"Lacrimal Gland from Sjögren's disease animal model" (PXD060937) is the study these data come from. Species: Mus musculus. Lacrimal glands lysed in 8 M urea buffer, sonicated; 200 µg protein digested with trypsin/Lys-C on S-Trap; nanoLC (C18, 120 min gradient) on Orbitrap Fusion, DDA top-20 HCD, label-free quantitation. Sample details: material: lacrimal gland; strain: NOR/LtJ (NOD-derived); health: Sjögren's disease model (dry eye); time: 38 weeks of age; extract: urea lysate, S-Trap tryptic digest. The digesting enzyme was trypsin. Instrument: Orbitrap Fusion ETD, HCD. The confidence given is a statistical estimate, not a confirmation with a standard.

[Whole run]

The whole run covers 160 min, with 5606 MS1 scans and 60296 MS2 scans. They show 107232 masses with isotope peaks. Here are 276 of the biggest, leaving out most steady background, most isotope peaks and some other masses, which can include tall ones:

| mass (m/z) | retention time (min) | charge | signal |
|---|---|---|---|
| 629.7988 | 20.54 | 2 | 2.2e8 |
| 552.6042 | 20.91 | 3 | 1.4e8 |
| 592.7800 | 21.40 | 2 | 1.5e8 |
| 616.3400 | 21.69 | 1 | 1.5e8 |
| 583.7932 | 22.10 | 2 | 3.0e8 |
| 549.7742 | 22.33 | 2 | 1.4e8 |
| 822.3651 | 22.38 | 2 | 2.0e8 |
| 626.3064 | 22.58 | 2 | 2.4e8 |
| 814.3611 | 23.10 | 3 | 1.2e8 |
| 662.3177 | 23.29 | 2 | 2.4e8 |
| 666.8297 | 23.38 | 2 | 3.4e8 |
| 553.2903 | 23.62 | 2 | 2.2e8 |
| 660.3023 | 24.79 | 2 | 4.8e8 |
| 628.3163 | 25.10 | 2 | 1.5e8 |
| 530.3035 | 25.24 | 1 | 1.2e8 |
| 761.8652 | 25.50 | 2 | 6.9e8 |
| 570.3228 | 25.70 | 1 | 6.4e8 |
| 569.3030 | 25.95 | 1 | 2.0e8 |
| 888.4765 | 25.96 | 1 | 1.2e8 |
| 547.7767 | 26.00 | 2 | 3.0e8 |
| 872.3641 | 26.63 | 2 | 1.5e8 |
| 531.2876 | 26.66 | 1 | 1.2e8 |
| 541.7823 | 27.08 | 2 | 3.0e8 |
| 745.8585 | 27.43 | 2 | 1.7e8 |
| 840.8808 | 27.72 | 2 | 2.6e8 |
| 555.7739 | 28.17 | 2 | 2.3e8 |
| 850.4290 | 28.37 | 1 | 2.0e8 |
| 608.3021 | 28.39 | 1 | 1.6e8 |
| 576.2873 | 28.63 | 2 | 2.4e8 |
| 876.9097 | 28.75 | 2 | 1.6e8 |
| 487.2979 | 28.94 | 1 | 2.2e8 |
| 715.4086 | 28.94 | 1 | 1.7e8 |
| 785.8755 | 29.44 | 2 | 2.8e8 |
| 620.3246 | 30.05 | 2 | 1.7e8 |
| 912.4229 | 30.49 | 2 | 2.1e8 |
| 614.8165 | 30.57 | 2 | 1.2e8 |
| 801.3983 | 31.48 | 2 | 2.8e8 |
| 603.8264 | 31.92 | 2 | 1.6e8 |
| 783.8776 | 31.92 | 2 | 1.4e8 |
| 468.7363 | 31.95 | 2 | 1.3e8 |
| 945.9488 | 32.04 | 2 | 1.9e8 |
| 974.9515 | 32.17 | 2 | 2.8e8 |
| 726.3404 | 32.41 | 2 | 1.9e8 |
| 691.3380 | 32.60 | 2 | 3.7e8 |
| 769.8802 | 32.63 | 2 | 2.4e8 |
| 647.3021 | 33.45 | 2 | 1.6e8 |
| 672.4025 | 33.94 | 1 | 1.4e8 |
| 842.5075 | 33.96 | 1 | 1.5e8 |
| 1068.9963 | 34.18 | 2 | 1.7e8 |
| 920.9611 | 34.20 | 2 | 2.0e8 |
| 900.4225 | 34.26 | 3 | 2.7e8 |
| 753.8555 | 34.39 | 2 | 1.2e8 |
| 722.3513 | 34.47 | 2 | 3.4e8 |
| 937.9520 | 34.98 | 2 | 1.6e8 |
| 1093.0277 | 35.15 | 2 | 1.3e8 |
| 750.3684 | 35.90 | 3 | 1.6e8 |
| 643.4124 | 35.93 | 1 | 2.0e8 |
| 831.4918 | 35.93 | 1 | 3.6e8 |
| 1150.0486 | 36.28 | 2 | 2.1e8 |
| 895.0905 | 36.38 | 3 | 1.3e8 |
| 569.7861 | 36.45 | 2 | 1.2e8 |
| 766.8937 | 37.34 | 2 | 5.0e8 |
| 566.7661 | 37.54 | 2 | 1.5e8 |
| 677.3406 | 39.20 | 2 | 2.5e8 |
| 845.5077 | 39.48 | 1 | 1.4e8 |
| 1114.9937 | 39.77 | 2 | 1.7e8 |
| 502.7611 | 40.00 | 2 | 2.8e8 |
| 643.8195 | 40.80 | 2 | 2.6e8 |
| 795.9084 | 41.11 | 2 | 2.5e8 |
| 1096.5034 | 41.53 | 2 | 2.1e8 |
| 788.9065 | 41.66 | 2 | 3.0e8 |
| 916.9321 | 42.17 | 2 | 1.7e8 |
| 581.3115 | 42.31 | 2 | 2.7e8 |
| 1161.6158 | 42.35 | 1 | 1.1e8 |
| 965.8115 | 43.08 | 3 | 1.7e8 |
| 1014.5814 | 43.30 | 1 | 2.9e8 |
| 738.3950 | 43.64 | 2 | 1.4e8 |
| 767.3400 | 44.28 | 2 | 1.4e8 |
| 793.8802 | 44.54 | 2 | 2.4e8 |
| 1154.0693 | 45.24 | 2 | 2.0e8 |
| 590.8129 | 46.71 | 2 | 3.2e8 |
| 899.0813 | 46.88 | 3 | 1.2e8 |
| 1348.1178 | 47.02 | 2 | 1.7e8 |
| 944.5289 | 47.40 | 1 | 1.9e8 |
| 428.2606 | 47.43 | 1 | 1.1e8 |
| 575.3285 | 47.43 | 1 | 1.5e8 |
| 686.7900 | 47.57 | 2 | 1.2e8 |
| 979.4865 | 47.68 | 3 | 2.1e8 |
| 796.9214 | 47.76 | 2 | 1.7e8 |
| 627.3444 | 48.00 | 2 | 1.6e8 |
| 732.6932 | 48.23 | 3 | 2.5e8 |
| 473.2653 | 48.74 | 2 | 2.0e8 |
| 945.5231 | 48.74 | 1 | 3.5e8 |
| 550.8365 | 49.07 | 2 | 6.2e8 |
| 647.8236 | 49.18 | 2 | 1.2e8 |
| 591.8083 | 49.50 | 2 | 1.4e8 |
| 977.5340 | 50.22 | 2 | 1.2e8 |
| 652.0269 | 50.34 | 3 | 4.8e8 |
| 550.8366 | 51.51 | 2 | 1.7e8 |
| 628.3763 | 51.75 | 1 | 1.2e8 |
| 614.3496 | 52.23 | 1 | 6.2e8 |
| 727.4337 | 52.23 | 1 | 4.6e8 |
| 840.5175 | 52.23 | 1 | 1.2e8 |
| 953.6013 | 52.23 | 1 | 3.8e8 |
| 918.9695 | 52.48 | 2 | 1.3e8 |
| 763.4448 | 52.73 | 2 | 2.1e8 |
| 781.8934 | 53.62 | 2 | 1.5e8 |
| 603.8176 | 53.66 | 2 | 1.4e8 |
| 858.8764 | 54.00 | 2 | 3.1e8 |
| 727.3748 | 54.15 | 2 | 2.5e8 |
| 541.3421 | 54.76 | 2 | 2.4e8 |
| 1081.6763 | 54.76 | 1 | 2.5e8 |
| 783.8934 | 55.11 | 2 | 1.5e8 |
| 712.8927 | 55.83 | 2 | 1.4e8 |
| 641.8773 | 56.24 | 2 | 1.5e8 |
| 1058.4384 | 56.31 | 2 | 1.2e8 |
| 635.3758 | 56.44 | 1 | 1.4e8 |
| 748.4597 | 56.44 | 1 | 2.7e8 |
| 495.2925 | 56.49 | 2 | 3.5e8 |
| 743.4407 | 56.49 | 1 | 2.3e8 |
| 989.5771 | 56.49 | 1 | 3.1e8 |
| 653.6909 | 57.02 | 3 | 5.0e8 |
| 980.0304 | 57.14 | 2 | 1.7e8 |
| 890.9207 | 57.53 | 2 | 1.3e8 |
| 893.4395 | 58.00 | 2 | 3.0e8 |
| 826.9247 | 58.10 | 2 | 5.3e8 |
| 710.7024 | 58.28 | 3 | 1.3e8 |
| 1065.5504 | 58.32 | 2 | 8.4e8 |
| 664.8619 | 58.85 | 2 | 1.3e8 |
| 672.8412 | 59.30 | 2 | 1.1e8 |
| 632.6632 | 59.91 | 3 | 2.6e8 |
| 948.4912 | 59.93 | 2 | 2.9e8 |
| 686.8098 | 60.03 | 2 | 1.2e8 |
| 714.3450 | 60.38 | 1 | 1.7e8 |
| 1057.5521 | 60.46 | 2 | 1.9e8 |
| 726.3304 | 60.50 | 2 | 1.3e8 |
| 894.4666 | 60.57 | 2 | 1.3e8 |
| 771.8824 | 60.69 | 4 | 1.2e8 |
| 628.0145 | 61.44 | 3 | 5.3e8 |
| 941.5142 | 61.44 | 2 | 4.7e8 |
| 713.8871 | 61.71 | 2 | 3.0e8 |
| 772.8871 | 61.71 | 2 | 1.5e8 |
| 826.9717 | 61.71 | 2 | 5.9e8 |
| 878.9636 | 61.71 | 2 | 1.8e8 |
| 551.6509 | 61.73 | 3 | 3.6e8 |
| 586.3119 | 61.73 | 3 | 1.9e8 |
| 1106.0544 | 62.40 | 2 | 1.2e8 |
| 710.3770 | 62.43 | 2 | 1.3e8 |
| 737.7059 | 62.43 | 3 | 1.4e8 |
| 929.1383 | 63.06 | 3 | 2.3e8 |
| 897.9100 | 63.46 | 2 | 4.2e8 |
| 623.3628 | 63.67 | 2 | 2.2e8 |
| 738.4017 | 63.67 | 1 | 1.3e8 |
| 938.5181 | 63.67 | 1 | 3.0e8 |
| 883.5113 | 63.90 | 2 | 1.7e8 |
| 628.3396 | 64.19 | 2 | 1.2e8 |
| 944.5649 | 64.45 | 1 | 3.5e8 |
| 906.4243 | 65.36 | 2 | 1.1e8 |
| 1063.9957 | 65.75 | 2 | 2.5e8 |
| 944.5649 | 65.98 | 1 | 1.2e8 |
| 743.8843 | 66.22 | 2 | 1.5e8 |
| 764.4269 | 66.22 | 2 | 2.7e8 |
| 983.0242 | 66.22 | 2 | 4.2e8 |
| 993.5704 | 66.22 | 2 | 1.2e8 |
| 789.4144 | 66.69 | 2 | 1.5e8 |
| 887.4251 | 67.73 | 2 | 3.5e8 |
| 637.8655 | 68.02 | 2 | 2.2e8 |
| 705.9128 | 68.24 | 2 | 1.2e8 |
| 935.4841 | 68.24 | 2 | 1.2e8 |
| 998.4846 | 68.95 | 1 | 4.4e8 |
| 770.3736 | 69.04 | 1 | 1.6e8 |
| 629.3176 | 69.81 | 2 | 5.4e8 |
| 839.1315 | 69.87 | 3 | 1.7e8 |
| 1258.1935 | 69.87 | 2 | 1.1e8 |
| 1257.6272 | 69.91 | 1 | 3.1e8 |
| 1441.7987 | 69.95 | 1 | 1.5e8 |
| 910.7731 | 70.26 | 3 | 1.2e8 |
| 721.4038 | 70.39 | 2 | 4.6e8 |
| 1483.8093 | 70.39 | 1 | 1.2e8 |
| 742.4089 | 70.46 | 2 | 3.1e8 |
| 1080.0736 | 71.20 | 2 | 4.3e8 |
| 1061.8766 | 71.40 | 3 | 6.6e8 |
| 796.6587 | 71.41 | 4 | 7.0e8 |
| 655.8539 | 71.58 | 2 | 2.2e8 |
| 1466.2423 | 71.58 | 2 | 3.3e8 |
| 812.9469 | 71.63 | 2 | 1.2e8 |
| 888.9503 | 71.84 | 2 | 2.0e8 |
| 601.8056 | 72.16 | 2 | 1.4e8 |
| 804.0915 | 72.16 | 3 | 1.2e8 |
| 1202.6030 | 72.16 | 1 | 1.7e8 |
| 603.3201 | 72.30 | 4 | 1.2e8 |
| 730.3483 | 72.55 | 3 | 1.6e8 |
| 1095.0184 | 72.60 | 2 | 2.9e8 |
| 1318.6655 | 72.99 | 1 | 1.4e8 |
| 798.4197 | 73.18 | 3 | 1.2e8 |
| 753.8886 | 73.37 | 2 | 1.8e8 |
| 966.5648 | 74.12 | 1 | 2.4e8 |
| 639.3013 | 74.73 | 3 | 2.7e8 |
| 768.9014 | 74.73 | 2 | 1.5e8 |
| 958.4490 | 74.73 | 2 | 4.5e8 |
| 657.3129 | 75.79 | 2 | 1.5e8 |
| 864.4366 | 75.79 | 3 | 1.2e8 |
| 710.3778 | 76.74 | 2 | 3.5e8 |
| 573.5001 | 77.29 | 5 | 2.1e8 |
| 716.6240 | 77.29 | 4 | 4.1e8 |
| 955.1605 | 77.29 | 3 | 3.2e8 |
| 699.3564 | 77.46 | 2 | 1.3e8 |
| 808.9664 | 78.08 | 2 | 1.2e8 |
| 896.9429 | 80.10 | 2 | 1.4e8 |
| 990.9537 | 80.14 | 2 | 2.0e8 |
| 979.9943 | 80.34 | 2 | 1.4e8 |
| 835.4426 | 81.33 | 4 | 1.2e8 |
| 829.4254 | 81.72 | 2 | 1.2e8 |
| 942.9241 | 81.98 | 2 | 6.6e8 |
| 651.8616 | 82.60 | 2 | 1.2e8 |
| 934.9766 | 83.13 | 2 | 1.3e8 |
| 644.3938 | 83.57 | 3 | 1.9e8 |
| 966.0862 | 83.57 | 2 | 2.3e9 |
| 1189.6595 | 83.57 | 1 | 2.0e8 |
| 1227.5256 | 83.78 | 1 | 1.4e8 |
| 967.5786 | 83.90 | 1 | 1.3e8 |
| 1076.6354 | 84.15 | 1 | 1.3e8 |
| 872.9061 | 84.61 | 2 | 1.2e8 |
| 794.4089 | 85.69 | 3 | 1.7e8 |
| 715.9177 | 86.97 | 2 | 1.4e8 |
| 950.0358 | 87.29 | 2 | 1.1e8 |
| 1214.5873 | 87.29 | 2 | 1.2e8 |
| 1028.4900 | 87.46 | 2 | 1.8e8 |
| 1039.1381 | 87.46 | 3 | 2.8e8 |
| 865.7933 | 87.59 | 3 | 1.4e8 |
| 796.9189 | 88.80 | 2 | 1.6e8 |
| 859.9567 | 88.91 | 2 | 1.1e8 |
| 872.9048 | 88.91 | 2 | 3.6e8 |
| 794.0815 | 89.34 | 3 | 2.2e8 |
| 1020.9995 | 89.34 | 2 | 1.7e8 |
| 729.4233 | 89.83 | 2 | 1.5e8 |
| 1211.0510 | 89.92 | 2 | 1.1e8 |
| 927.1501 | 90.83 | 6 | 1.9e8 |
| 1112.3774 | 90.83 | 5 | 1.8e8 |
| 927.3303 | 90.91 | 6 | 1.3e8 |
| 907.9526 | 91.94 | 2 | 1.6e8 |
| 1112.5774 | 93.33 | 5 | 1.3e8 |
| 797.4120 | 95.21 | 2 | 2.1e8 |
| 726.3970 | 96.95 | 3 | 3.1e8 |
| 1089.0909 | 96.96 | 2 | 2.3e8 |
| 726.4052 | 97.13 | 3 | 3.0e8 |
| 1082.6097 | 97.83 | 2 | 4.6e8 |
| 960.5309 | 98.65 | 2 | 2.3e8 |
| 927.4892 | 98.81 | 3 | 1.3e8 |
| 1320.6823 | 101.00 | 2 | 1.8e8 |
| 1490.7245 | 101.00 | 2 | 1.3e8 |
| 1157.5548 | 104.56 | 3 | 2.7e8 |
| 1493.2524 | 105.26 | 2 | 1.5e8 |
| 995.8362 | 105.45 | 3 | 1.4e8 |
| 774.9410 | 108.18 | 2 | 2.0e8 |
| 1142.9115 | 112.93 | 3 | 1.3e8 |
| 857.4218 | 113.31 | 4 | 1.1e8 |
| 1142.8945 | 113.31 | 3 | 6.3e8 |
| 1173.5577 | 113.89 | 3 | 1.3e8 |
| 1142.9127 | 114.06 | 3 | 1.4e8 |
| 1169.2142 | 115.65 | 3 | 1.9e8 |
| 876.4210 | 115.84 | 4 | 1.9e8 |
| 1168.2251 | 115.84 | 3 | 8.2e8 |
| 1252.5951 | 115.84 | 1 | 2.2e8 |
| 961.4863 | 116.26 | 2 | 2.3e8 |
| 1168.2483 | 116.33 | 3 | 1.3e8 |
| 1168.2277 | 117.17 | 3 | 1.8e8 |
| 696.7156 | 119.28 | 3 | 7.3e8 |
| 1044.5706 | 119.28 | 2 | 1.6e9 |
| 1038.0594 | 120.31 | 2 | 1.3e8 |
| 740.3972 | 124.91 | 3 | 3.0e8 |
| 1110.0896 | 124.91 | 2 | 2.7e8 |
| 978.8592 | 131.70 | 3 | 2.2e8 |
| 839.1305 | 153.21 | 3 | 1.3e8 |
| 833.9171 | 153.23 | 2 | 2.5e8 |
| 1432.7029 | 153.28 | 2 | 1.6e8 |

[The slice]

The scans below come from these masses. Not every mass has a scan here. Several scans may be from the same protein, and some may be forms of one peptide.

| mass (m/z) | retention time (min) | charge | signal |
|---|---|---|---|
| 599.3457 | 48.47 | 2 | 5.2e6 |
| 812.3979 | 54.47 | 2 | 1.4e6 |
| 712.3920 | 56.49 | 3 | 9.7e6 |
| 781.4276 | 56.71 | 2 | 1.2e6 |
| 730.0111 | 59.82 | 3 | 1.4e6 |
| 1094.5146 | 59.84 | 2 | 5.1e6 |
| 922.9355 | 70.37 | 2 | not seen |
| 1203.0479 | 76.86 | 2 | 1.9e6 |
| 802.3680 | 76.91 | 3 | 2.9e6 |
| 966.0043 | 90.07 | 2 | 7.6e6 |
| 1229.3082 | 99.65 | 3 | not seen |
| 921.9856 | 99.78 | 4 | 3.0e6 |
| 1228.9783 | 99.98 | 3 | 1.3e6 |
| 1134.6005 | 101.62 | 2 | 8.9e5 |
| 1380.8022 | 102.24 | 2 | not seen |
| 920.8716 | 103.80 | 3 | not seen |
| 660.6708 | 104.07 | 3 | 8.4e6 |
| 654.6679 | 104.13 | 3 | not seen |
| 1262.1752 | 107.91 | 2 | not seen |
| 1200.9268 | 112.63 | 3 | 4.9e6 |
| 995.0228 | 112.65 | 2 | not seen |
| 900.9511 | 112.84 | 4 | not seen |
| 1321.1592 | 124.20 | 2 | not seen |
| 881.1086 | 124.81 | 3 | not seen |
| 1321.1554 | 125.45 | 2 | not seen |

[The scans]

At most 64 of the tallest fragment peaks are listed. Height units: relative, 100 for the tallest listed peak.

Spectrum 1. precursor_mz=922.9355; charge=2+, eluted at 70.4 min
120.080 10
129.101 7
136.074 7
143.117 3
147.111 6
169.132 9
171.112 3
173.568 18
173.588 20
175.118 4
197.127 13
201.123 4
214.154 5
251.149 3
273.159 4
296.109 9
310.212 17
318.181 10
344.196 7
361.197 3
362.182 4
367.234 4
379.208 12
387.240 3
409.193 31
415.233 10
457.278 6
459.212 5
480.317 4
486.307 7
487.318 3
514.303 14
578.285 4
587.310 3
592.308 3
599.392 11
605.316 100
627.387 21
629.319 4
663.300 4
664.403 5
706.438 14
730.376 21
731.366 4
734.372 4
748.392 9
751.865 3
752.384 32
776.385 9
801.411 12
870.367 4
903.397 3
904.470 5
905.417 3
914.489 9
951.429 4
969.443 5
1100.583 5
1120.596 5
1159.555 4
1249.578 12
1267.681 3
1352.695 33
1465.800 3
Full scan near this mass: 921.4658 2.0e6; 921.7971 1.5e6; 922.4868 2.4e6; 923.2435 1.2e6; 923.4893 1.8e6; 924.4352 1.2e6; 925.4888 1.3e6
Top candidate: VGEGPGVC[+45.9877]WLAPEQTAGK
Est. probability: 0.90
Ion assignments:
129.101	a2+
147.111	y1+
578.285	b7-H2O+
730.376	y7+
751.865	y14++
801.411	y8+
914.489	y9+
1100.583	y10+
1249.578	y11+

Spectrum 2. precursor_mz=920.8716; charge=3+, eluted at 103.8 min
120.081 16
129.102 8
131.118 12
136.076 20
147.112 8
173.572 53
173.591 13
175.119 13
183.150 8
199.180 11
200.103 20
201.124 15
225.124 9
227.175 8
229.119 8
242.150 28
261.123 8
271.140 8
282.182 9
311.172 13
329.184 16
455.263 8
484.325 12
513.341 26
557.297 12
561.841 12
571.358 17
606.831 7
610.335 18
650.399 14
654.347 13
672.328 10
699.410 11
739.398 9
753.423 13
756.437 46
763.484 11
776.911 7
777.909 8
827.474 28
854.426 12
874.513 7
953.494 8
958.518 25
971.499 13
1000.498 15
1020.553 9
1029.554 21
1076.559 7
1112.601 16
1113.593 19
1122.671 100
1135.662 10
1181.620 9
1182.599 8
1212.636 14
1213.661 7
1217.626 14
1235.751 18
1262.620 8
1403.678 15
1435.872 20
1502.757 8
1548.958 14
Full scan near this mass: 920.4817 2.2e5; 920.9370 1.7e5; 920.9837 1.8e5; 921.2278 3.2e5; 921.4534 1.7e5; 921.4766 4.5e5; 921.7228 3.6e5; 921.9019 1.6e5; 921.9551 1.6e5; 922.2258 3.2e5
Top candidate: LQSLVESQDLVISLLPYVLHPVVAK
Est. probability: 0.99
Ion assignments:
129.102	y1-H2O+
136.076	imm(Y)
147.112	y1+
201.124	y2-NH3+
225.124	b2-NH3+
242.150	b2+
311.172	b3-H2O+
329.184	b3+
513.341	y5+
561.841	y10++
610.335	internal PYVLH
650.399	y6+
739.398	b7-H2O+
763.484	y7+
1000.498	b9+
1113.593	b10+
1122.671	y10+
1235.751	y11+
1435.872	y13+
1548.958	y14+
Another precursor seems to contribute: AQAALQAVNSVQSGNLALAASAAAVDAGMAMAGQSPVLR, 4+, precursor 920.98. Ions: y1+ 175.119, b2+ 200.103, b3+ 271.140, b5+ 455.263, y4+ 484.325, y5+ 571.358, b8+ 753.423, y7+ 756.437, y8+ 827.474, y9+ 958.518, y10+ 1029.554, y14+ 1403.678, y15+ 1502.757

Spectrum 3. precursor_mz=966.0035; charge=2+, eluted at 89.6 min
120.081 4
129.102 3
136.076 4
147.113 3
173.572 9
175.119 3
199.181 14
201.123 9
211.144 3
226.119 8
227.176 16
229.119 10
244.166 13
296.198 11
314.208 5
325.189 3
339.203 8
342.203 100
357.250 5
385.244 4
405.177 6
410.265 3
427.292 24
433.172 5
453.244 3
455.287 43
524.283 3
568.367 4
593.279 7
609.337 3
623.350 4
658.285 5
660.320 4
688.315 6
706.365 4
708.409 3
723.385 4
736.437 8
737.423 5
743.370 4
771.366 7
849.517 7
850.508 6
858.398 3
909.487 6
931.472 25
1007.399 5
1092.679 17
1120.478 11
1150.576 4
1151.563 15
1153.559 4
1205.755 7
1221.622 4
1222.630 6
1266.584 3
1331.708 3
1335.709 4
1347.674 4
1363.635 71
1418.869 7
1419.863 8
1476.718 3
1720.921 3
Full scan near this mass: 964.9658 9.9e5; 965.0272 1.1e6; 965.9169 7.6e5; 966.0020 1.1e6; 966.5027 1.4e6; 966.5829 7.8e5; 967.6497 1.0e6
Top candidate: IIDLIPDGYPQISC[+45.9877]LPK
Est. probability: 0.99
Ion assignments:
129.102	y1-H2O+
136.076	imm(Y)
147.113	y1+
199.181	a2+
211.144	internal IP
226.119	internal PQ
227.176	b2+
229.119	internal ID
244.166	y2+
314.208	a3+
339.203	internal PQI
342.203	b3+
357.250	y3+
427.292	a4+
433.172	internal PDGY
455.287	b4+
568.367	b5+
593.279	y5+
658.285	internal PDGYPQ
688.315	internal PQISC[+45.9877]L
706.365	y6+
931.472	y8+
1151.563	y10+
1266.584	y11+
1363.635	y12+
1476.718	y13+
Another precursor seems to contribute: VTIAQGGVLPNIQAVLLPK, 2+, precursor 966.09. Ions: b2+ 201.123, b4+ 385.244, y10+ 1092.679, y11+ 1205.755, y14+ 1418.869

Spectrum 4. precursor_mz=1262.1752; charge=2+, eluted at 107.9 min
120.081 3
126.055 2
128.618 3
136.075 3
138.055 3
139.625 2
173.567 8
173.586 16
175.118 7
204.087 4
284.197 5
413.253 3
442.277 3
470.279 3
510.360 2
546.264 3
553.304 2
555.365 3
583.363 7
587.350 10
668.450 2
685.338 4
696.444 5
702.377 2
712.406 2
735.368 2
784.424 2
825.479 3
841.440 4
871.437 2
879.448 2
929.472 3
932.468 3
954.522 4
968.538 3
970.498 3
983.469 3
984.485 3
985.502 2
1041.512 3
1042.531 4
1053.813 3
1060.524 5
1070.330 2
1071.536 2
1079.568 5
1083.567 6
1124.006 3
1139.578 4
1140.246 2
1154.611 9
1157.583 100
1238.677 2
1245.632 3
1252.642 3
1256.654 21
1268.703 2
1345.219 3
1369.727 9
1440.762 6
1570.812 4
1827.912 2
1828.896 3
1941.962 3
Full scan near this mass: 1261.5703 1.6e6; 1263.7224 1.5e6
Top candidate: GLLWLLEEEALVPGATEDALLDR
Est. probability: 0.99
Ion assignments:
175.118	y1+
284.197	b3+
413.253	internal LLW
470.279	b4+
555.365	a5+
583.363	b5+
587.350	y5+
668.450	a6+
685.338	y6-NH3+
696.444	b6+
702.377	y6+
825.479	b7+
932.468	y8+
954.522	b8+
985.502	y9-H2O+
1042.531	y10-H2O+
1060.524	y10+
1083.567	b9+
1139.578	y11-H2O+
1154.611	b10+
1157.583	y11+
1256.654	y12+
1369.727	y13+
1440.762	y14+
1827.912	y17+

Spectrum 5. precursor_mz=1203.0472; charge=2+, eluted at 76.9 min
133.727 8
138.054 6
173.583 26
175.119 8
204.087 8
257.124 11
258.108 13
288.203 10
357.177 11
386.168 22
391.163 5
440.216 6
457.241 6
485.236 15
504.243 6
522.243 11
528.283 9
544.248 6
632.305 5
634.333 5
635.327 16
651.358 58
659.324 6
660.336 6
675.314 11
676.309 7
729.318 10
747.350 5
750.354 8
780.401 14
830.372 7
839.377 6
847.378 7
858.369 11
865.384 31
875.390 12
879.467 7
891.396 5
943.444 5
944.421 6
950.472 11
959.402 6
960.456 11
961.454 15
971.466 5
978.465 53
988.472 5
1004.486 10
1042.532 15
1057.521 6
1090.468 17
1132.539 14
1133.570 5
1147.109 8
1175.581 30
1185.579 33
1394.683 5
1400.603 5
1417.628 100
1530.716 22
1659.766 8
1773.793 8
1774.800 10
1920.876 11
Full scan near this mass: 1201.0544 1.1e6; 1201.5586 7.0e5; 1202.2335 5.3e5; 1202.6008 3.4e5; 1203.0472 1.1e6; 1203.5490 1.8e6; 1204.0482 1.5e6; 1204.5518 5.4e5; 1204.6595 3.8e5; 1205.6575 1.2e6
Top candidate: GAQEVFNELPC[+45.9877]EYVEPHELR
Est. probability: 0.99
Ion assignments:
175.119	y1+
257.124	b3+
258.108	internal QE
288.203	y2+
357.177	internal QEV
386.168	b4+
391.163	internal FNE
457.241	a5+
485.236	b5+
504.243	internal QEVF
632.305	b6+
634.333	y5-NH3+
651.358	y5+
729.318	b7-NH3+
780.401	y6+
830.372	y13++
858.369	b8-NH3+
875.390	b8+
879.467	y7+
988.472	b9+
1042.532	y8+
1400.603	y11-NH3+
1417.628	y11+
1530.716	y12+
1659.766	y13+
1773.793	y14+
1774.800	y14+ iso1
1920.876	y15+

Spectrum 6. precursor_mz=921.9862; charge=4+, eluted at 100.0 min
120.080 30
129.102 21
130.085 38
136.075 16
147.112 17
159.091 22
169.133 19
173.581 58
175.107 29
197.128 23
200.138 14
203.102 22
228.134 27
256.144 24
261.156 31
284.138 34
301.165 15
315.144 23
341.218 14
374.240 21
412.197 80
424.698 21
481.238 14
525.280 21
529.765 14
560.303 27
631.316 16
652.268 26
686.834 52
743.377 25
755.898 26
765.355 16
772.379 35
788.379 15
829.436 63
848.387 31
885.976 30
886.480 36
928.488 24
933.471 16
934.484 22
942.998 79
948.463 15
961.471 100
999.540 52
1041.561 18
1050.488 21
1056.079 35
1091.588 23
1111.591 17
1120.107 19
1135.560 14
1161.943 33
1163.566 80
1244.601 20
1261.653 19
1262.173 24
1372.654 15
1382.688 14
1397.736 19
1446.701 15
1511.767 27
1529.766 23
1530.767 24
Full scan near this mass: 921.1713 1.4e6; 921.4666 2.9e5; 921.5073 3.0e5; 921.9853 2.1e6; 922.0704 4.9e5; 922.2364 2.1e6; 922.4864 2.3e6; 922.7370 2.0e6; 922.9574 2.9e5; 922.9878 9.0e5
Top candidate: TTPVIDGHNDLPWQLLNLFNNQLLRPDADLNK
Est. probability: 0.99
Ion assignments:
120.080	imm(F)
129.102	y1-H2O+
130.085	y1-NH3+
147.112	y1+
159.091	imm(W)
169.133	internal PV-CO
175.107	a2+
197.128	internal PV
200.138	internal LN-CO
203.102	b2+
228.134	internal LN
256.144	internal PW-CO
261.156	y2+
284.138	internal PW
315.144	internal WQ
341.218	internal LLN
374.240	y3+
412.197	internal PWQ
525.280	internal LPWQ
560.303	y5+
755.898	y13++
772.379	y7+
829.436	y14++
885.976	y15++
886.480	y15++ iso1
928.488	y8+
934.484	y16-NH3++
942.998	y16++
999.540	y17++
1041.561	y9+
1050.488	b10+
1056.079	y18++
1111.591	y19-NH3++
1120.107	y19++
1163.566	b11+
1446.701	b13+

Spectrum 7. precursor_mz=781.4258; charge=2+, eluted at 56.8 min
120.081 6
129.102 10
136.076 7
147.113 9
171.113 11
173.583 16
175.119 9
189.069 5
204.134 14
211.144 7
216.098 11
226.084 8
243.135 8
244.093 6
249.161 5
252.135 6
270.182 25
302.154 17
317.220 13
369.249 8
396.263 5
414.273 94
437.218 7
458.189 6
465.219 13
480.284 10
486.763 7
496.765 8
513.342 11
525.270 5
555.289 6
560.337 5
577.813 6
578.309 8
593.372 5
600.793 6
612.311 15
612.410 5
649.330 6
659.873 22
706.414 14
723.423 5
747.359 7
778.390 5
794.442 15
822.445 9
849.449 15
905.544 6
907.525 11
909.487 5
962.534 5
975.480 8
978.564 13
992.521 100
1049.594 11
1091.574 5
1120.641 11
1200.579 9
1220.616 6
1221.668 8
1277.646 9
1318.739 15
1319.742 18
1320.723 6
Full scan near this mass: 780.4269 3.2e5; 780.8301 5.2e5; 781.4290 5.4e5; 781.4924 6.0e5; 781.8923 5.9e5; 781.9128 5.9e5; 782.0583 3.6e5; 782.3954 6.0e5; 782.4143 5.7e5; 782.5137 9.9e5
Top candidate: unassigned

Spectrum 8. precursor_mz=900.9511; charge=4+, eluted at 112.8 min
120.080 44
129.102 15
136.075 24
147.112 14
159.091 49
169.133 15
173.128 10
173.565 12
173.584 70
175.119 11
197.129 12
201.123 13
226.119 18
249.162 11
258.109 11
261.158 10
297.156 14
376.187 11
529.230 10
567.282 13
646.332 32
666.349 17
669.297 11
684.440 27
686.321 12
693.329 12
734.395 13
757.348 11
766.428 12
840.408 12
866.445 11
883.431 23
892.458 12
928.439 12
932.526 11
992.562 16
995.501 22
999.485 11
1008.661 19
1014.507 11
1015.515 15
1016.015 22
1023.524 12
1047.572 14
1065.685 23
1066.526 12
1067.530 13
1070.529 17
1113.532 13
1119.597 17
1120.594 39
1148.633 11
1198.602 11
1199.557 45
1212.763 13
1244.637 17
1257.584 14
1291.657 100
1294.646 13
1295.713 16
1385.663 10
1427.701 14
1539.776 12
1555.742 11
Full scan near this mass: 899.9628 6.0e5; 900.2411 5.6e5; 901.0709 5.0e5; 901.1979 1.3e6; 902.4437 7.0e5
Top candidate: LGGDNTQLEAAEWLGLLGDEQVPQAESIVDAFSK
Est. probability: 0.90
Ion assignments:
120.080	imm(F)
129.102	y1-H2O+
147.112	y1+
159.091	imm(W)
297.156	internal PQA
567.282	y5+
646.332	y12++
666.349	y6+
686.321	b7+
866.445	y8+
928.439	b9+
995.501	y9+
999.485	b10+
1014.507	y19-H2O++
1023.524	y19++
1066.526	y10+
1067.530	y10+ iso1
1070.529	b11+
1199.557	b12+
1291.657	y12+
1555.742	b15+

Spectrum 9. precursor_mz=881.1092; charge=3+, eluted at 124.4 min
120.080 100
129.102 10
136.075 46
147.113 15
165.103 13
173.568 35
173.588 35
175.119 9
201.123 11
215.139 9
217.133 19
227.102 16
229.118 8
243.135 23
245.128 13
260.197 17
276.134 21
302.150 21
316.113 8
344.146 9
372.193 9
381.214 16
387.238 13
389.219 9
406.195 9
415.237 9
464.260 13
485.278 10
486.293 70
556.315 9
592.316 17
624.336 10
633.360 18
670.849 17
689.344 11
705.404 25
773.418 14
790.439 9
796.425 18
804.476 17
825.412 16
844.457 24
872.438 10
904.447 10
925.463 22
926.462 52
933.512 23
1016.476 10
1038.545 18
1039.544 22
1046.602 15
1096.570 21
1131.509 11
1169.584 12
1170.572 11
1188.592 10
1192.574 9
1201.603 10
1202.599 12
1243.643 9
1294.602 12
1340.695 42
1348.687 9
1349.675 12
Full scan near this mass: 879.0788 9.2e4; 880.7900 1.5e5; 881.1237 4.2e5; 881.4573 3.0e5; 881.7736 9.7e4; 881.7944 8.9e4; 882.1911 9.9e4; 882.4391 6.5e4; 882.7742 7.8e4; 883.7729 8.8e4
Top candidate: FQSILAEDFLEFYLEYFPELK
Est. probability: 0.98
Ion assignments:
120.080	imm(F)
129.102	y1-H2O+
136.075	imm(Y)
147.113	y1+
260.197	y2+
276.134	b2+
316.113	internal AED
406.195	internal YLE
486.293	y4+
633.360	y5+
796.425	y6+
904.447	b8+
925.463	y7+
1038.545	y8+
1039.544	y8+ iso1
1201.603	y9+
1202.599	y9+ iso1
1348.687	y10+

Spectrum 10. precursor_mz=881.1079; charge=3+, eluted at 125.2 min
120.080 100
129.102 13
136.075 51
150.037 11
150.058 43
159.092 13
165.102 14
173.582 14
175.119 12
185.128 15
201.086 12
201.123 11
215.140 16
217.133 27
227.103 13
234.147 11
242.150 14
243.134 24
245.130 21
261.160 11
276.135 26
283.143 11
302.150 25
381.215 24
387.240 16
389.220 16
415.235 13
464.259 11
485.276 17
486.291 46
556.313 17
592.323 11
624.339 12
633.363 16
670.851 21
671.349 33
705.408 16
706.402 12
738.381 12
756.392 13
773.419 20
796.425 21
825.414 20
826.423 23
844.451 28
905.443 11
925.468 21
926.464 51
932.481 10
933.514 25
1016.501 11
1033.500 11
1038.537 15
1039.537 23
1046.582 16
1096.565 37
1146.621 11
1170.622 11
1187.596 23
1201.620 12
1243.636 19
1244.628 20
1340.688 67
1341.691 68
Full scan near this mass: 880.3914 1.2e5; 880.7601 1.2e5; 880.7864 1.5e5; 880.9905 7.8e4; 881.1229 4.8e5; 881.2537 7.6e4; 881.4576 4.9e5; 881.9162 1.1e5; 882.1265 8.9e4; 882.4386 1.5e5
Same precursor as scan 9. Recurring here: scan 9's b2+, y4+, y5+, y6+, y7+, y8+ and y9+.
Top candidate: FQSILAEDFLEFYLEYFPELK
Est. probability: 0.90
Ion assignments:
120.080	imm(F)
129.102	y1-H2O+
136.075	imm(Y)
276.135	b2+
486.291	y4+
633.363	y5+
796.425	y6+
925.468	y7+
1033.500	b9-H2O+
1038.537	y8+
1201.620	y9+

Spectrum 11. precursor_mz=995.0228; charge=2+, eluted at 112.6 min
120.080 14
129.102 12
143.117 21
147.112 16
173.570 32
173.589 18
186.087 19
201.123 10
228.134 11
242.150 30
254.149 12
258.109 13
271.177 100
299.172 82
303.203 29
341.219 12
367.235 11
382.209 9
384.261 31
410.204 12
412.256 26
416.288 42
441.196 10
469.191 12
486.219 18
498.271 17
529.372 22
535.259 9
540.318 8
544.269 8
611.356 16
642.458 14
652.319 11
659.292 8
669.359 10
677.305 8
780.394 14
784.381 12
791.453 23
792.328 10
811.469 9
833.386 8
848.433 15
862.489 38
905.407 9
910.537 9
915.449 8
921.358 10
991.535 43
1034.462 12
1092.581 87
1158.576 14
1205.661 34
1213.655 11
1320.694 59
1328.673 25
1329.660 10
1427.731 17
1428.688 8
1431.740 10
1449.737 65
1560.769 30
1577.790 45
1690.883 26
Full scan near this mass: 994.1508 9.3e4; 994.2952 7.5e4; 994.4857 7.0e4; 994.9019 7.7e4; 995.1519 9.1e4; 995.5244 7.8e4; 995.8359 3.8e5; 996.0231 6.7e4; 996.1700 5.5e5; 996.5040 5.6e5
Top candidate: AGGILQEDITEAC[+45.9877]LILGVK
Est. probability: 0.99
Ion assignments:
129.102	y1-H2O+
147.112	y1+
186.087	b3+
228.134	internal GGI
242.150	internal LQ
258.109	internal QE
271.177	a4+
299.172	b4+
303.203	y3+
341.219	internal GGIL
384.261	a5+
412.256	b5+
416.288	y4+
486.219	internal LQED
529.372	y5+
540.318	b6+
642.458	y6+
669.359	b7+
780.394	y14-H2O++
784.381	b8+
791.453	y7+
862.489	y8+
991.535	y9+
1092.581	y10+
1205.661	y11+
1320.694	y12+
1431.740	y13-H2O+
1449.737	y13+
1560.769	y14-NH3+
1577.790	y14+
1690.883	y15+
Another precursor seems to contribute: TGPAATTLSDTAAAESLVDSSEVTVIGFFK, 3+, precursor 995.84. Ions: y4+ 498.271, y5+ 611.356, y7+ 811.469, y8+ 910.537, b10+ 915.449, y11+ 1213.655, y12+ 1328.673

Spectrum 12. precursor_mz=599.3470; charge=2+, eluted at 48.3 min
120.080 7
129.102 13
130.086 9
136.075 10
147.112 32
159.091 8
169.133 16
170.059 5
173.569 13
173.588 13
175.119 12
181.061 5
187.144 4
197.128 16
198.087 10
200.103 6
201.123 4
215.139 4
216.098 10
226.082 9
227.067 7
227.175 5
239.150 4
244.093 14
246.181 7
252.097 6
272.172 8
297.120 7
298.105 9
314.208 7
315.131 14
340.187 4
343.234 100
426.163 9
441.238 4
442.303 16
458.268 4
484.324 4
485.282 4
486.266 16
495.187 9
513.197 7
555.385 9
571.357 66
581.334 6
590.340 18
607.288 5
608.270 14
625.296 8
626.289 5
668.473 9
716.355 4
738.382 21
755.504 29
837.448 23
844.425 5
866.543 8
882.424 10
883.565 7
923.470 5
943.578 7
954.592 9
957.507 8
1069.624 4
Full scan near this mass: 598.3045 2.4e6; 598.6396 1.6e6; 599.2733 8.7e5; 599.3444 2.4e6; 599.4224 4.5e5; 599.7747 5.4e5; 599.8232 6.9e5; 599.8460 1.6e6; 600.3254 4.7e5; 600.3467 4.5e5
Top candidate: QDAQSLLVPVK
Est. probability: 0.99
Ion assignments:
129.102	y1-H2O+
130.086	y1-NH3+
147.112	y1+
169.133	internal VP-CO
197.128	internal VP
200.103	internal AQ
201.123	internal SL
216.098	a2+
226.082	b2-H2O+
227.067	b2-NH3+
227.175	internal LL
244.093	b2+
246.181	y2+
297.120	b3-H2O+
298.105	b3-NH3+
314.208	internal SLL
315.131	b3+
343.234	y3+
426.163	b4-NH3+
442.303	y4+
513.197	b5-NH3+
555.385	y5+
590.340	parent-H2O++
625.296	b6-H2O+
668.473	y6+
738.382	b7-H2O+
755.504	y7+
837.448	b8-H2O+
866.543	y8-NH3+
883.565	y8+
954.592	y9+
1069.624	y10+

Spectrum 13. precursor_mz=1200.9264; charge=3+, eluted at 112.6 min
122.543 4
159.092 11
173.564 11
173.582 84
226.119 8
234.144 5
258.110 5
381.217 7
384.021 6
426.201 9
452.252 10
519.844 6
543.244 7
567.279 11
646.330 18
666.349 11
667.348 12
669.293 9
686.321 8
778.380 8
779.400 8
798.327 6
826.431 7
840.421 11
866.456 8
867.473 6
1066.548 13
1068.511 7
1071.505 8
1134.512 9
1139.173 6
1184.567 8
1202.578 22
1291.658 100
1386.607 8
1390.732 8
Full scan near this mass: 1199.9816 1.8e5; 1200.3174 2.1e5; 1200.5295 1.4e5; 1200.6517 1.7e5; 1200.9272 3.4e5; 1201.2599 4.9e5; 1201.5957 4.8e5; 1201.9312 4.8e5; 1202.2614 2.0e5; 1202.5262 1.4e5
The same neutral mass as scan 8, at another charge and at about the same time. Recurring here: scan 8's b7+, y5+, y6+, y8+, y10+, y12+ and y12++.
Top candidate: LGGDNTQLEAAEWLGLLGDEQVPQAESIVDAFSK
Est. probability: 0.90
Ion assignments:
159.092	imm(W)
226.119	internal PQ
234.144	y2+
258.110	internal EQ
381.217	y3+
426.201	internal PQAE
452.252	y4+
567.279	y5+
646.330	y12++
666.349	y6+
669.293	b7-NH3+
686.321	b7+
866.456	y8+
1066.548	y10+
1291.658	y12+
1390.732	y13+

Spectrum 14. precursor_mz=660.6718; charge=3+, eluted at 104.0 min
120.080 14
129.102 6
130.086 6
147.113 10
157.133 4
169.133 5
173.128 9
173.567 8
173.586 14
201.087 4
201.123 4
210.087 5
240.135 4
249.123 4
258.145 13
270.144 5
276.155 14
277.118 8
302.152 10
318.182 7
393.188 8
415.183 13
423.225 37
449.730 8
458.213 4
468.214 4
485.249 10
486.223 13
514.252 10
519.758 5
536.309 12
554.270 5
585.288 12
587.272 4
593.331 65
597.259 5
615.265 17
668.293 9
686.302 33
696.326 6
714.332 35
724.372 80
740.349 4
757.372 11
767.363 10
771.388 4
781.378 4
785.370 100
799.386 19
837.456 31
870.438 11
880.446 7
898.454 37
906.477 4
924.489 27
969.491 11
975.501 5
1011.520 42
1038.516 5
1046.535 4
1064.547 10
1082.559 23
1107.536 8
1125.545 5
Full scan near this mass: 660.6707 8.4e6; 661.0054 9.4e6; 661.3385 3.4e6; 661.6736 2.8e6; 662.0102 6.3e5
Top candidate: VPSTEAEALASSLMGLFEK
Est. probability: 0.98
Ion assignments:
120.080	imm(F)
129.102	y1-H2O+
130.086	y1-NH3+
147.113	y1+
169.133	a2+
173.128	internal SL-CO
201.087	internal EA
201.123	internal SL
249.123	internal FE-CO
258.145	y2-H2O+
276.155	y2+
277.118	internal FE
302.152	internal LMG
318.182	internal GLF
415.183	internal PSTE
423.225	y3+
486.223	internal PSTEA
514.252	b5+
536.309	y4+
585.288	b6+
593.331	y5+
615.265	internal PSTEAE
696.326	b7-H2O+
714.332	b7+
724.372	y6+
757.372	a8+
767.363	b8-H2O+
785.370	b8+
837.456	y7+
880.446	b9-H2O+
898.454	b9+
906.477	y8-H2O+
924.489	y8+
969.491	b10+
1011.520	y9+
1038.516	b11-H2O+
1064.547	y10-H2O+
1082.559	y10+
1125.545	b12-H2O+

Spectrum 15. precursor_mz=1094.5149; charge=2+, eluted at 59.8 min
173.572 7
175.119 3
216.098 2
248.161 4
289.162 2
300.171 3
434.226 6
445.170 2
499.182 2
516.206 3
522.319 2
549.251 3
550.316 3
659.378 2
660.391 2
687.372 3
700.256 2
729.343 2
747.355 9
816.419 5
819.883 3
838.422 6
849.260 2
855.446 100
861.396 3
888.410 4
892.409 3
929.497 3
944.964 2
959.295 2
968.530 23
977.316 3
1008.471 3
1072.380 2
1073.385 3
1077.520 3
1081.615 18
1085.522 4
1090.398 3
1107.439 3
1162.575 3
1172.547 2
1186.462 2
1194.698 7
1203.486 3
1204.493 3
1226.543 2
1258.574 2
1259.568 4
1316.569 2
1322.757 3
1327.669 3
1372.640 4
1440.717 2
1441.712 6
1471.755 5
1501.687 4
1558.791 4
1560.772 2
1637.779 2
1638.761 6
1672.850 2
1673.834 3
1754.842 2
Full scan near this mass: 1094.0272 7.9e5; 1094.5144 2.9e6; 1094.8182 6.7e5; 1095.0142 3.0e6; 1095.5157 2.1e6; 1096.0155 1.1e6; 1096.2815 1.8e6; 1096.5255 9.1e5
Top candidate: NTNDANSC[+45.9877]QIIIPQNQVNR
Est. probability: 0.99
Ion assignments:
175.119	y1+
216.098	b2+
289.162	y2+
445.170	b4+
499.182	b5-NH3+
516.206	b5+
700.256	b7-NH3+
838.422	y7-NH3+
849.260	b8-NH3+
855.446	y7+
968.530	y8+
977.316	b9-NH3+
1081.615	y9+
1085.522	parent-H2O++
1090.398	b10-NH3+
1194.698	y10+
1203.486	b11-NH3+
1204.493	b11-NH3+ iso1
1316.569	b12-NH3+
1322.757	y11+
1471.755	y12+
1558.791	y13+
Another precursor seems to contribute: LWLHHELSYFNPTDGETK, 2+, precursor 1094.03. Ions: y2+ 248.161, b2+ 300.171, y4+ 434.226, y5+ 549.251, b4+ 550.316, b5+ 687.372, y7+ 747.355, b6+ 816.419, y8+ 861.396, b7+ 929.497, y9+ 1008.471, b11+ 1440.717

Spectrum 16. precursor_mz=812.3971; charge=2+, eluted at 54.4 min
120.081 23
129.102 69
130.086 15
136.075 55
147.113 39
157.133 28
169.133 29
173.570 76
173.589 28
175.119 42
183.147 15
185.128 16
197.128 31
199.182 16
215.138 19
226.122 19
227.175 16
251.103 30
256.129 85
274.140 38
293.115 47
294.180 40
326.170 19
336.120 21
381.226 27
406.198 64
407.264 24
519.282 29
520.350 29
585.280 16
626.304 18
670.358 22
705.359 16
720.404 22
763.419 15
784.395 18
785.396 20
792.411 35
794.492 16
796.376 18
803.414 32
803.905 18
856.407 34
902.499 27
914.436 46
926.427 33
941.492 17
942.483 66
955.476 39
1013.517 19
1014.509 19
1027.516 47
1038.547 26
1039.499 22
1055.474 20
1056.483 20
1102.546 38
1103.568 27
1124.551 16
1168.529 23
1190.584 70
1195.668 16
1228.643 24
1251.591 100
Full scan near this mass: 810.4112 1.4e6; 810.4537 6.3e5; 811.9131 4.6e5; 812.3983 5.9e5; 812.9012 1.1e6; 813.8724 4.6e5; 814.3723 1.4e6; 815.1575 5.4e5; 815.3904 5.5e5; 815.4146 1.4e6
Top candidate: SSVVPVEGC[+45.9877]PELPHK
Est. probability: 0.99
Ion assignments:
129.102	y1-H2O+
130.086	y1-NH3+
147.113	y1+
256.129	b3-H2O+
274.140	b3+
381.226	y3+
626.304	y11++
720.404	y6+
926.427	y8+
1055.474	y9+
1056.483	y9+ iso1
1251.591	y11+

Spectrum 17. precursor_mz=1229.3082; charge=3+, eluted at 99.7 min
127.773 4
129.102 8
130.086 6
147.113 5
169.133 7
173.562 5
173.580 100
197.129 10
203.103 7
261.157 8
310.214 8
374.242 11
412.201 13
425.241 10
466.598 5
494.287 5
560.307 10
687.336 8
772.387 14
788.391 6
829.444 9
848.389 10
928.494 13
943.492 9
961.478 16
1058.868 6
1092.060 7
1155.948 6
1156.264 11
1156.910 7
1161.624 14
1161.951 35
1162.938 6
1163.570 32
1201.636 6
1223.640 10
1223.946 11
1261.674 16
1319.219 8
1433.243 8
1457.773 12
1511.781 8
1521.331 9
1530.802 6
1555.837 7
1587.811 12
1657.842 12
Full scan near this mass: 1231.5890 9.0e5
Top candidate: TTPVIDGHNDLPWQLLNLFNN[+0.9840]QLLRPDADLNK
Est. probability: 0.25
Alternatives: TTPVIDGHNDLPWQLLNLFN[+0.9840]NQLLRPDADLNK, 0.20; TTPVIDGHNDLPWQLLNLFNNQLLRPDADLNK picked at isotope +1, 0.15; TTPVIDGHNDLPWQLLN[+0.9840]LFNNQLLRPDADLNK, 0.15
Ion assignments for the leading candidate:
129.102	y1-H2O+
130.086	y1-NH3+
147.113	y1+
203.103	b2+
261.157	y2+
310.214	internal PVI
374.242	y3+
412.201	internal PWQ
425.241	internal PVID
560.307	y5+
772.387	y7+
928.494	y8+
943.492	y16++
1163.570	b11+
1223.640	parent-NH3+++
1433.243	y24++
1457.773	b25++
1511.781	y13+
1587.811	y27++

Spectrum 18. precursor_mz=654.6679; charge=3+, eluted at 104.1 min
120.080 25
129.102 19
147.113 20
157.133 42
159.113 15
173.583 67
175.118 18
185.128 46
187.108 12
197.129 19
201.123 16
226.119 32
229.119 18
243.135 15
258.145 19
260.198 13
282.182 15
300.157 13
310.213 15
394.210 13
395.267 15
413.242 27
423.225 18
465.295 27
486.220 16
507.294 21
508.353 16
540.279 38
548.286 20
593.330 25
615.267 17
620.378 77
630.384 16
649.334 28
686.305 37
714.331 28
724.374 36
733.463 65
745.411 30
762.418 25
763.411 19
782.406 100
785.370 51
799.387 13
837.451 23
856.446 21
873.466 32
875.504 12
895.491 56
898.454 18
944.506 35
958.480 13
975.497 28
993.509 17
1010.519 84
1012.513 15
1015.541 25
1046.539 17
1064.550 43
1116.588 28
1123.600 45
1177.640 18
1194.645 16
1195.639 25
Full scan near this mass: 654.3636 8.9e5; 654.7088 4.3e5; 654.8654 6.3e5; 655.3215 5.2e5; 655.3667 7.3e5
Top candidate: VPSTEAEALAS[-18.0106]SLMGLFEK
Est. probability: 0.50
Alternatives: VPSTEAEALASS[-18.0106]LMGLFEK, 0.40
The fragments leave the site open.
Ion assignments for the leading candidate:
120.080	imm(F)
129.102	y1-H2O+
147.113	y1+
197.129	b2+
258.145	y2-H2O+
423.225	y3+
486.220	internal PSTEA
593.330	y5+
615.267	internal PSTEAE
714.331	b7+
724.374	y6+
785.370	b8+
837.451	y7+
898.454	b9+
975.497	y9-H2O+
993.509	y9+
1046.539	y10-H2O+
1064.550	y10+
1177.640	y11+

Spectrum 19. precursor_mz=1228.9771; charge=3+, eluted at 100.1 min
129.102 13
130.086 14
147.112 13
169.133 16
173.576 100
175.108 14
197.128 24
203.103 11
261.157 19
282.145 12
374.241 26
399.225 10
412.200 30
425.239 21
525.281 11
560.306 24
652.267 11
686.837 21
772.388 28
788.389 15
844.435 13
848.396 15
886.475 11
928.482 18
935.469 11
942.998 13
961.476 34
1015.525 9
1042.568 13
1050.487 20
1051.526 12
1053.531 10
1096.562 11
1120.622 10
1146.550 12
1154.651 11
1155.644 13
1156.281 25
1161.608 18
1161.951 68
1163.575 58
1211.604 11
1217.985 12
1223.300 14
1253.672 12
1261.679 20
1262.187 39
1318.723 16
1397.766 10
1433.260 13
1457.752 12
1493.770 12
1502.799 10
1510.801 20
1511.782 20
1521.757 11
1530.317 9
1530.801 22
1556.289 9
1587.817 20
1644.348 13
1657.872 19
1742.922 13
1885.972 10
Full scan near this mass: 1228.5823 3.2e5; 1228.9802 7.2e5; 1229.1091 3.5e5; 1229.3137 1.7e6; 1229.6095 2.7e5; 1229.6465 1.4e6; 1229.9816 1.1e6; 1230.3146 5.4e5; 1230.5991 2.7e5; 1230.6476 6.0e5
The same neutral mass as scan 6, in a different charge state and at about the same time. The peaks in common include that scan's b11+, y1+, y2+, y3+, y5+, y7+, y8+ and y16++.
Top candidate: TTPVIDGHNDLPWQLLNLFNNQLLRPDADLNK
Est. probability: 0.99
Ion assignments:
129.102	y1-H2O+
130.086	y1-NH3+
147.112	y1+
175.108	a2+
203.103	b2+
261.157	y2+
282.145	b3-H2O+
374.241	y3+
399.225	b4+
412.200	internal PWQ
425.239	internal PVID
525.281	internal LPWQ
560.306	y5+
772.388	y7+
844.435	b15++
928.482	y8+
935.469	b9+
942.998	y16++
1050.487	b10+
1146.550	b11-NH3+
1154.651	y10+
1155.644	y10+ iso1
1161.608	y30+++
1161.951	y30+++ iso1
1163.575	b11+
1223.300	parent-NH3+++
1261.679	y21++
1262.187	y21++ iso1
1493.770	y13-NH3+
1510.801	y13+
1657.872	y14+

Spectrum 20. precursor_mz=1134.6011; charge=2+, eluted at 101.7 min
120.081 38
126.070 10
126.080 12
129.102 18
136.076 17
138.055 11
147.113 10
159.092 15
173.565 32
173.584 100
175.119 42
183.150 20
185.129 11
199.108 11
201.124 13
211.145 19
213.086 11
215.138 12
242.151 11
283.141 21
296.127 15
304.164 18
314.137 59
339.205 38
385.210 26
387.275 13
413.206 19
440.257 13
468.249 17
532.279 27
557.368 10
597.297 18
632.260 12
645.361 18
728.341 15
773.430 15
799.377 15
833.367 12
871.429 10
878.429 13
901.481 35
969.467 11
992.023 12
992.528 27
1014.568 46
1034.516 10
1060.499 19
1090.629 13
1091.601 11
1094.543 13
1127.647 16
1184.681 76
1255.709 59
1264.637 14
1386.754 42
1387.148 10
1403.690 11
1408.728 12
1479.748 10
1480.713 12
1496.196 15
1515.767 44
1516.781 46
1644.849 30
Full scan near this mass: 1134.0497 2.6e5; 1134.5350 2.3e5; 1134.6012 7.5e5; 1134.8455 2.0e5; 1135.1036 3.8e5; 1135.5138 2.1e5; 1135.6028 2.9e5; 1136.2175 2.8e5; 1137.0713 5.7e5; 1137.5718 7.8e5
Top candidate: ALTPLQEEMAGLLQQIEVER
Est. probability: 0.99
Ion assignments:
175.119	y1+
185.129	b2+
242.151	internal AGL
304.164	y2+
339.205	internal PLQ
440.257	internal TPLQ
468.249	internal PLQE
532.279	y4+
597.297	internal PLQEE
645.361	y5+
773.430	y6+
878.429	y15-NH3++
901.481	y7+
992.023	y17++
992.528	y17++ iso1
1014.568	y8+
1127.647	y9+
1184.681	y10+
1255.709	y11+
1386.754	y12+
1644.849	y14+

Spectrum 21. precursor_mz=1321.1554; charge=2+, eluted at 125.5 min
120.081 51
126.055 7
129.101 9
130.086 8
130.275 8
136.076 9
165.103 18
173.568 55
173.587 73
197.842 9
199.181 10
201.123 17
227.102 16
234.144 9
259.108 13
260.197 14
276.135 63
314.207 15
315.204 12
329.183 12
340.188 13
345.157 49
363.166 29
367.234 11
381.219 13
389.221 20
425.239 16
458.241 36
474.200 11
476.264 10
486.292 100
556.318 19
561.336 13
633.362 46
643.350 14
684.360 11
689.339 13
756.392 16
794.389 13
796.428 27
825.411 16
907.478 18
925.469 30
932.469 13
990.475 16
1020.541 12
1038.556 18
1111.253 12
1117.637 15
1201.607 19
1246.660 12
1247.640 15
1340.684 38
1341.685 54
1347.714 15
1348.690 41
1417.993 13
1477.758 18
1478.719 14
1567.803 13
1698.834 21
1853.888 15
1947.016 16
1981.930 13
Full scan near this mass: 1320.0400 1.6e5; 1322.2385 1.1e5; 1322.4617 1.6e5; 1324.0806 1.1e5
Same neutral mass as scan 10, at another charge and at about the same time. Recurring here: that scan's b2+, y4+, y5+, y6+, y7+, y8+ and y9+.
Top candidate: FQSILAEDFLEFYLEYFPELK
Est. probability: 0.99
Ion assignments:
120.081	imm(F)
129.101	y1-H2O+
130.086	y1-NH3+
136.076	imm(Y)
201.123	internal SI
227.102	internal PE
259.108	b2-NH3+
260.197	y2+
276.135	b2+
314.207	internal SIL
329.183	internal QSI
340.188	internal PEL
345.157	b3-H2O+
363.166	b3+
458.241	b4-H2O+
486.292	y4+
633.362	y5+
643.350	b6-NH3+
796.428	y6+
925.469	y7+
1020.541	y8-H2O+
1038.556	y8+
1201.607	y9+
1247.640	y20++
1348.690	y10+
1698.834	b14-H2O+
1981.930	y15+

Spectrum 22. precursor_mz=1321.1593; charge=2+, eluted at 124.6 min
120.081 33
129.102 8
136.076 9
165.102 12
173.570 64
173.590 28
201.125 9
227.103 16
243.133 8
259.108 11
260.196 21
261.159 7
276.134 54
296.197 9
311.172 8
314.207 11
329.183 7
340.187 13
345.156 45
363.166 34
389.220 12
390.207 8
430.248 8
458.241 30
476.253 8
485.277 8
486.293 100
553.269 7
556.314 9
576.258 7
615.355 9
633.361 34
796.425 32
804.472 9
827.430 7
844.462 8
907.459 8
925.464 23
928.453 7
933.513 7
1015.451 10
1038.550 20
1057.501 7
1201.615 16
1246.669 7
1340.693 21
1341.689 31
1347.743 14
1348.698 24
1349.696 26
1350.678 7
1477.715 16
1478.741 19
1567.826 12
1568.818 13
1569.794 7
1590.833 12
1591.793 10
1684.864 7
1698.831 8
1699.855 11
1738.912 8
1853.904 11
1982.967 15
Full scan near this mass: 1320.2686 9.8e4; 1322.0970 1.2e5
Same neutral mass as scan 9, at another charge and at about the same time. Shared peaks include that scan's y2+, y4+, y5+, y6+, y7+, y8+, y9+ and y10+.
Top candidate: FQSILAEDFLEFYLEYFPELK
Est. probability: 0.99
Ion assignments:
120.081	imm(F)
129.102	y1-H2O+
136.076	imm(Y)
201.125	internal SI
227.103	internal PE
243.133	internal LE
259.108	b2-NH3+
260.196	y2+
261.159	internal FL
276.134	b2+
296.197	internal SIL-H2O
311.172	internal QSI-H2O
314.207	internal SIL
329.183	internal QSI
340.187	internal PEL
345.156	b3-H2O+
363.166	b3+
458.241	b4-H2O+
476.253	b4+
486.293	y4+
553.269	internal LEFY
615.355	y5-H2O+
633.361	y5+
796.425	y6+
907.459	y7-H2O+
925.464	y7+
1038.550	y8+
1201.615	y9+
1348.698	y10+
1349.696	y10+ iso1
1477.715	y11+
1698.831	b14-H2O+

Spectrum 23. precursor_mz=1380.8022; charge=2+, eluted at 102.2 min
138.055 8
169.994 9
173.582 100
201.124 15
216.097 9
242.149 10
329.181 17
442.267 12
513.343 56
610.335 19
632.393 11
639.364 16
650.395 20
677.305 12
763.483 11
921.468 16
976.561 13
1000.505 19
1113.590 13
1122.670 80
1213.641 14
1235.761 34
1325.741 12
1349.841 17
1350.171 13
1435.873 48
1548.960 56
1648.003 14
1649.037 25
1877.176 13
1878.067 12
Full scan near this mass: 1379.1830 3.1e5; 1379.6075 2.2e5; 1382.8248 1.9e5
Same neutral mass as scan 2, at another charge, but 2 min earlier. Recurring here: that scan's b10+, y5+, y6+, y7+, y10+, y11+, y13+ and y14+.
Top candidate: LQSLVESQDLVISLLPYVLHPVVAK
Est. probability: 0.99
Ion assignments:
201.124	y2-NH3+
216.097	internal QS
242.149	b2+
329.181	b3+
442.267	b4+
513.343	y5+
610.335	internal PYVLH
650.395	y6+
763.483	y7+
1000.505	b9+
1113.590	b10+
1122.670	y10+
1235.761	y11+
1325.741	b12+
1435.873	y13+
1548.960	y14+
1648.003	y15+

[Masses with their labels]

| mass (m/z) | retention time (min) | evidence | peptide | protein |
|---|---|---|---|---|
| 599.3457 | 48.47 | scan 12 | QDAQSLLVPVK | Aass |
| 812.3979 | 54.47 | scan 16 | SSVVPVEGC[+45.9877]PELPHK | Aass |
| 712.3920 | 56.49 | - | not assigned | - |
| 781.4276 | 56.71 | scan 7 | not assigned | - |
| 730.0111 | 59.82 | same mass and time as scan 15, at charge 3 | NTNDANSC[+45.9877]QIIIPQNQVNR | Gdi2 (or a close relative) |
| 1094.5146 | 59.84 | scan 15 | NTNDANSC[+45.9877]QIIIPQNQVNR | Gdi2 (or a close relative) |
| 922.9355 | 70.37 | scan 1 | VGEGPGVC[+45.9877]WLAPEQTAGK | Rnpep |
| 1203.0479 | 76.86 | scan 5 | GAQEVFNELPC[+45.9877]EYVEPHELR | Aass |
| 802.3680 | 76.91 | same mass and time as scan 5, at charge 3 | GAQEVFNELPC[+45.9877]EYVEPHELR | Aass |
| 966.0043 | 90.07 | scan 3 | IIDLIPDGYPQISC[+45.9877]LPK | Atp1b3 |
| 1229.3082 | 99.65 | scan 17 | TTPVIDGHNDLPWQLLNLFNN[+0.9840]QLLRPDADLNK (only a guess) | Dpep1, if the peptide is right |
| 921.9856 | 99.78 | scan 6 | TTPVIDGHNDLPWQLLNLFNNQLLRPDADLNK | Dpep1 |
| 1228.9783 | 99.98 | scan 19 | TTPVIDGHNDLPWQLLNLFNNQLLRPDADLNK | Dpep1 |
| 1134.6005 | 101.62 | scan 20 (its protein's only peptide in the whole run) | ALTPLQEEMAGLLQQIEVER | Mrpl46 (rests on one peptide) |
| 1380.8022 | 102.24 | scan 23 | LQSLVESQDLVISLLPYVLHPVVAK | Aass |
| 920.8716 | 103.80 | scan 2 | LQSLVESQDLVISLLPYVLHPVVAK | Aass |
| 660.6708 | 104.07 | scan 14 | VPSTEAEALASSLMGLFEK | Gdi2 |
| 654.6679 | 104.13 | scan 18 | VPSTEAEALAS[-18.0106]SLMGLFEK (site uncertain) | Gdi2 |
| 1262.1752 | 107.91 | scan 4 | GLLWLLEEEALVPGATEDALLDR | Myo18a |
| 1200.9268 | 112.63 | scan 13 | LGGDNTQLEAAEWLGLLGDEQVPQAESIVDAFSK | Aass |
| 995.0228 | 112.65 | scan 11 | AGGILQEDITEAC[+45.9877]LILGVK | Aass |
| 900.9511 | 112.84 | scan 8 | LGGDNTQLEAAEWLGLLGDEQVPQAESIVDAFSK | Aass |
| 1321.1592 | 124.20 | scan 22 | FQSILAEDFLEFYLEYFPELK | Rnpep |
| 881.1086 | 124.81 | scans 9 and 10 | FQSILAEDFLEFYLEYFPELK | Rnpep |
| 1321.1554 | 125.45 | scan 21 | FQSILAEDFLEFYLEYFPELK | Rnpep |

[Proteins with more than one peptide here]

- Scans 1, 9, 10, 21 and 22: 2 peptides of Aminopeptidase B (Rnpep, Q8VCT3). These scans cover residues 144-161 and 447-467 of its 650 residues.
- Scans 2, 5, 8, 11, 12, 13, 16 and 23: 6 peptides of Alpha-aminoadipic semialdehyde synthase, mitochondrial (Aass, Q99K67). These scans cover residues 75-93, 230-249, 323-348, 540-564 and 787-820 of its 926 residues.
- Scans 14, 15 and 18: 2 peptides of Rab GDP dissociation inhibitor beta (Gdi2, Q61598). These scans cover residues 119-137 and 310-328 of its 445 residues. 1 of the peptides could also come from a close relative.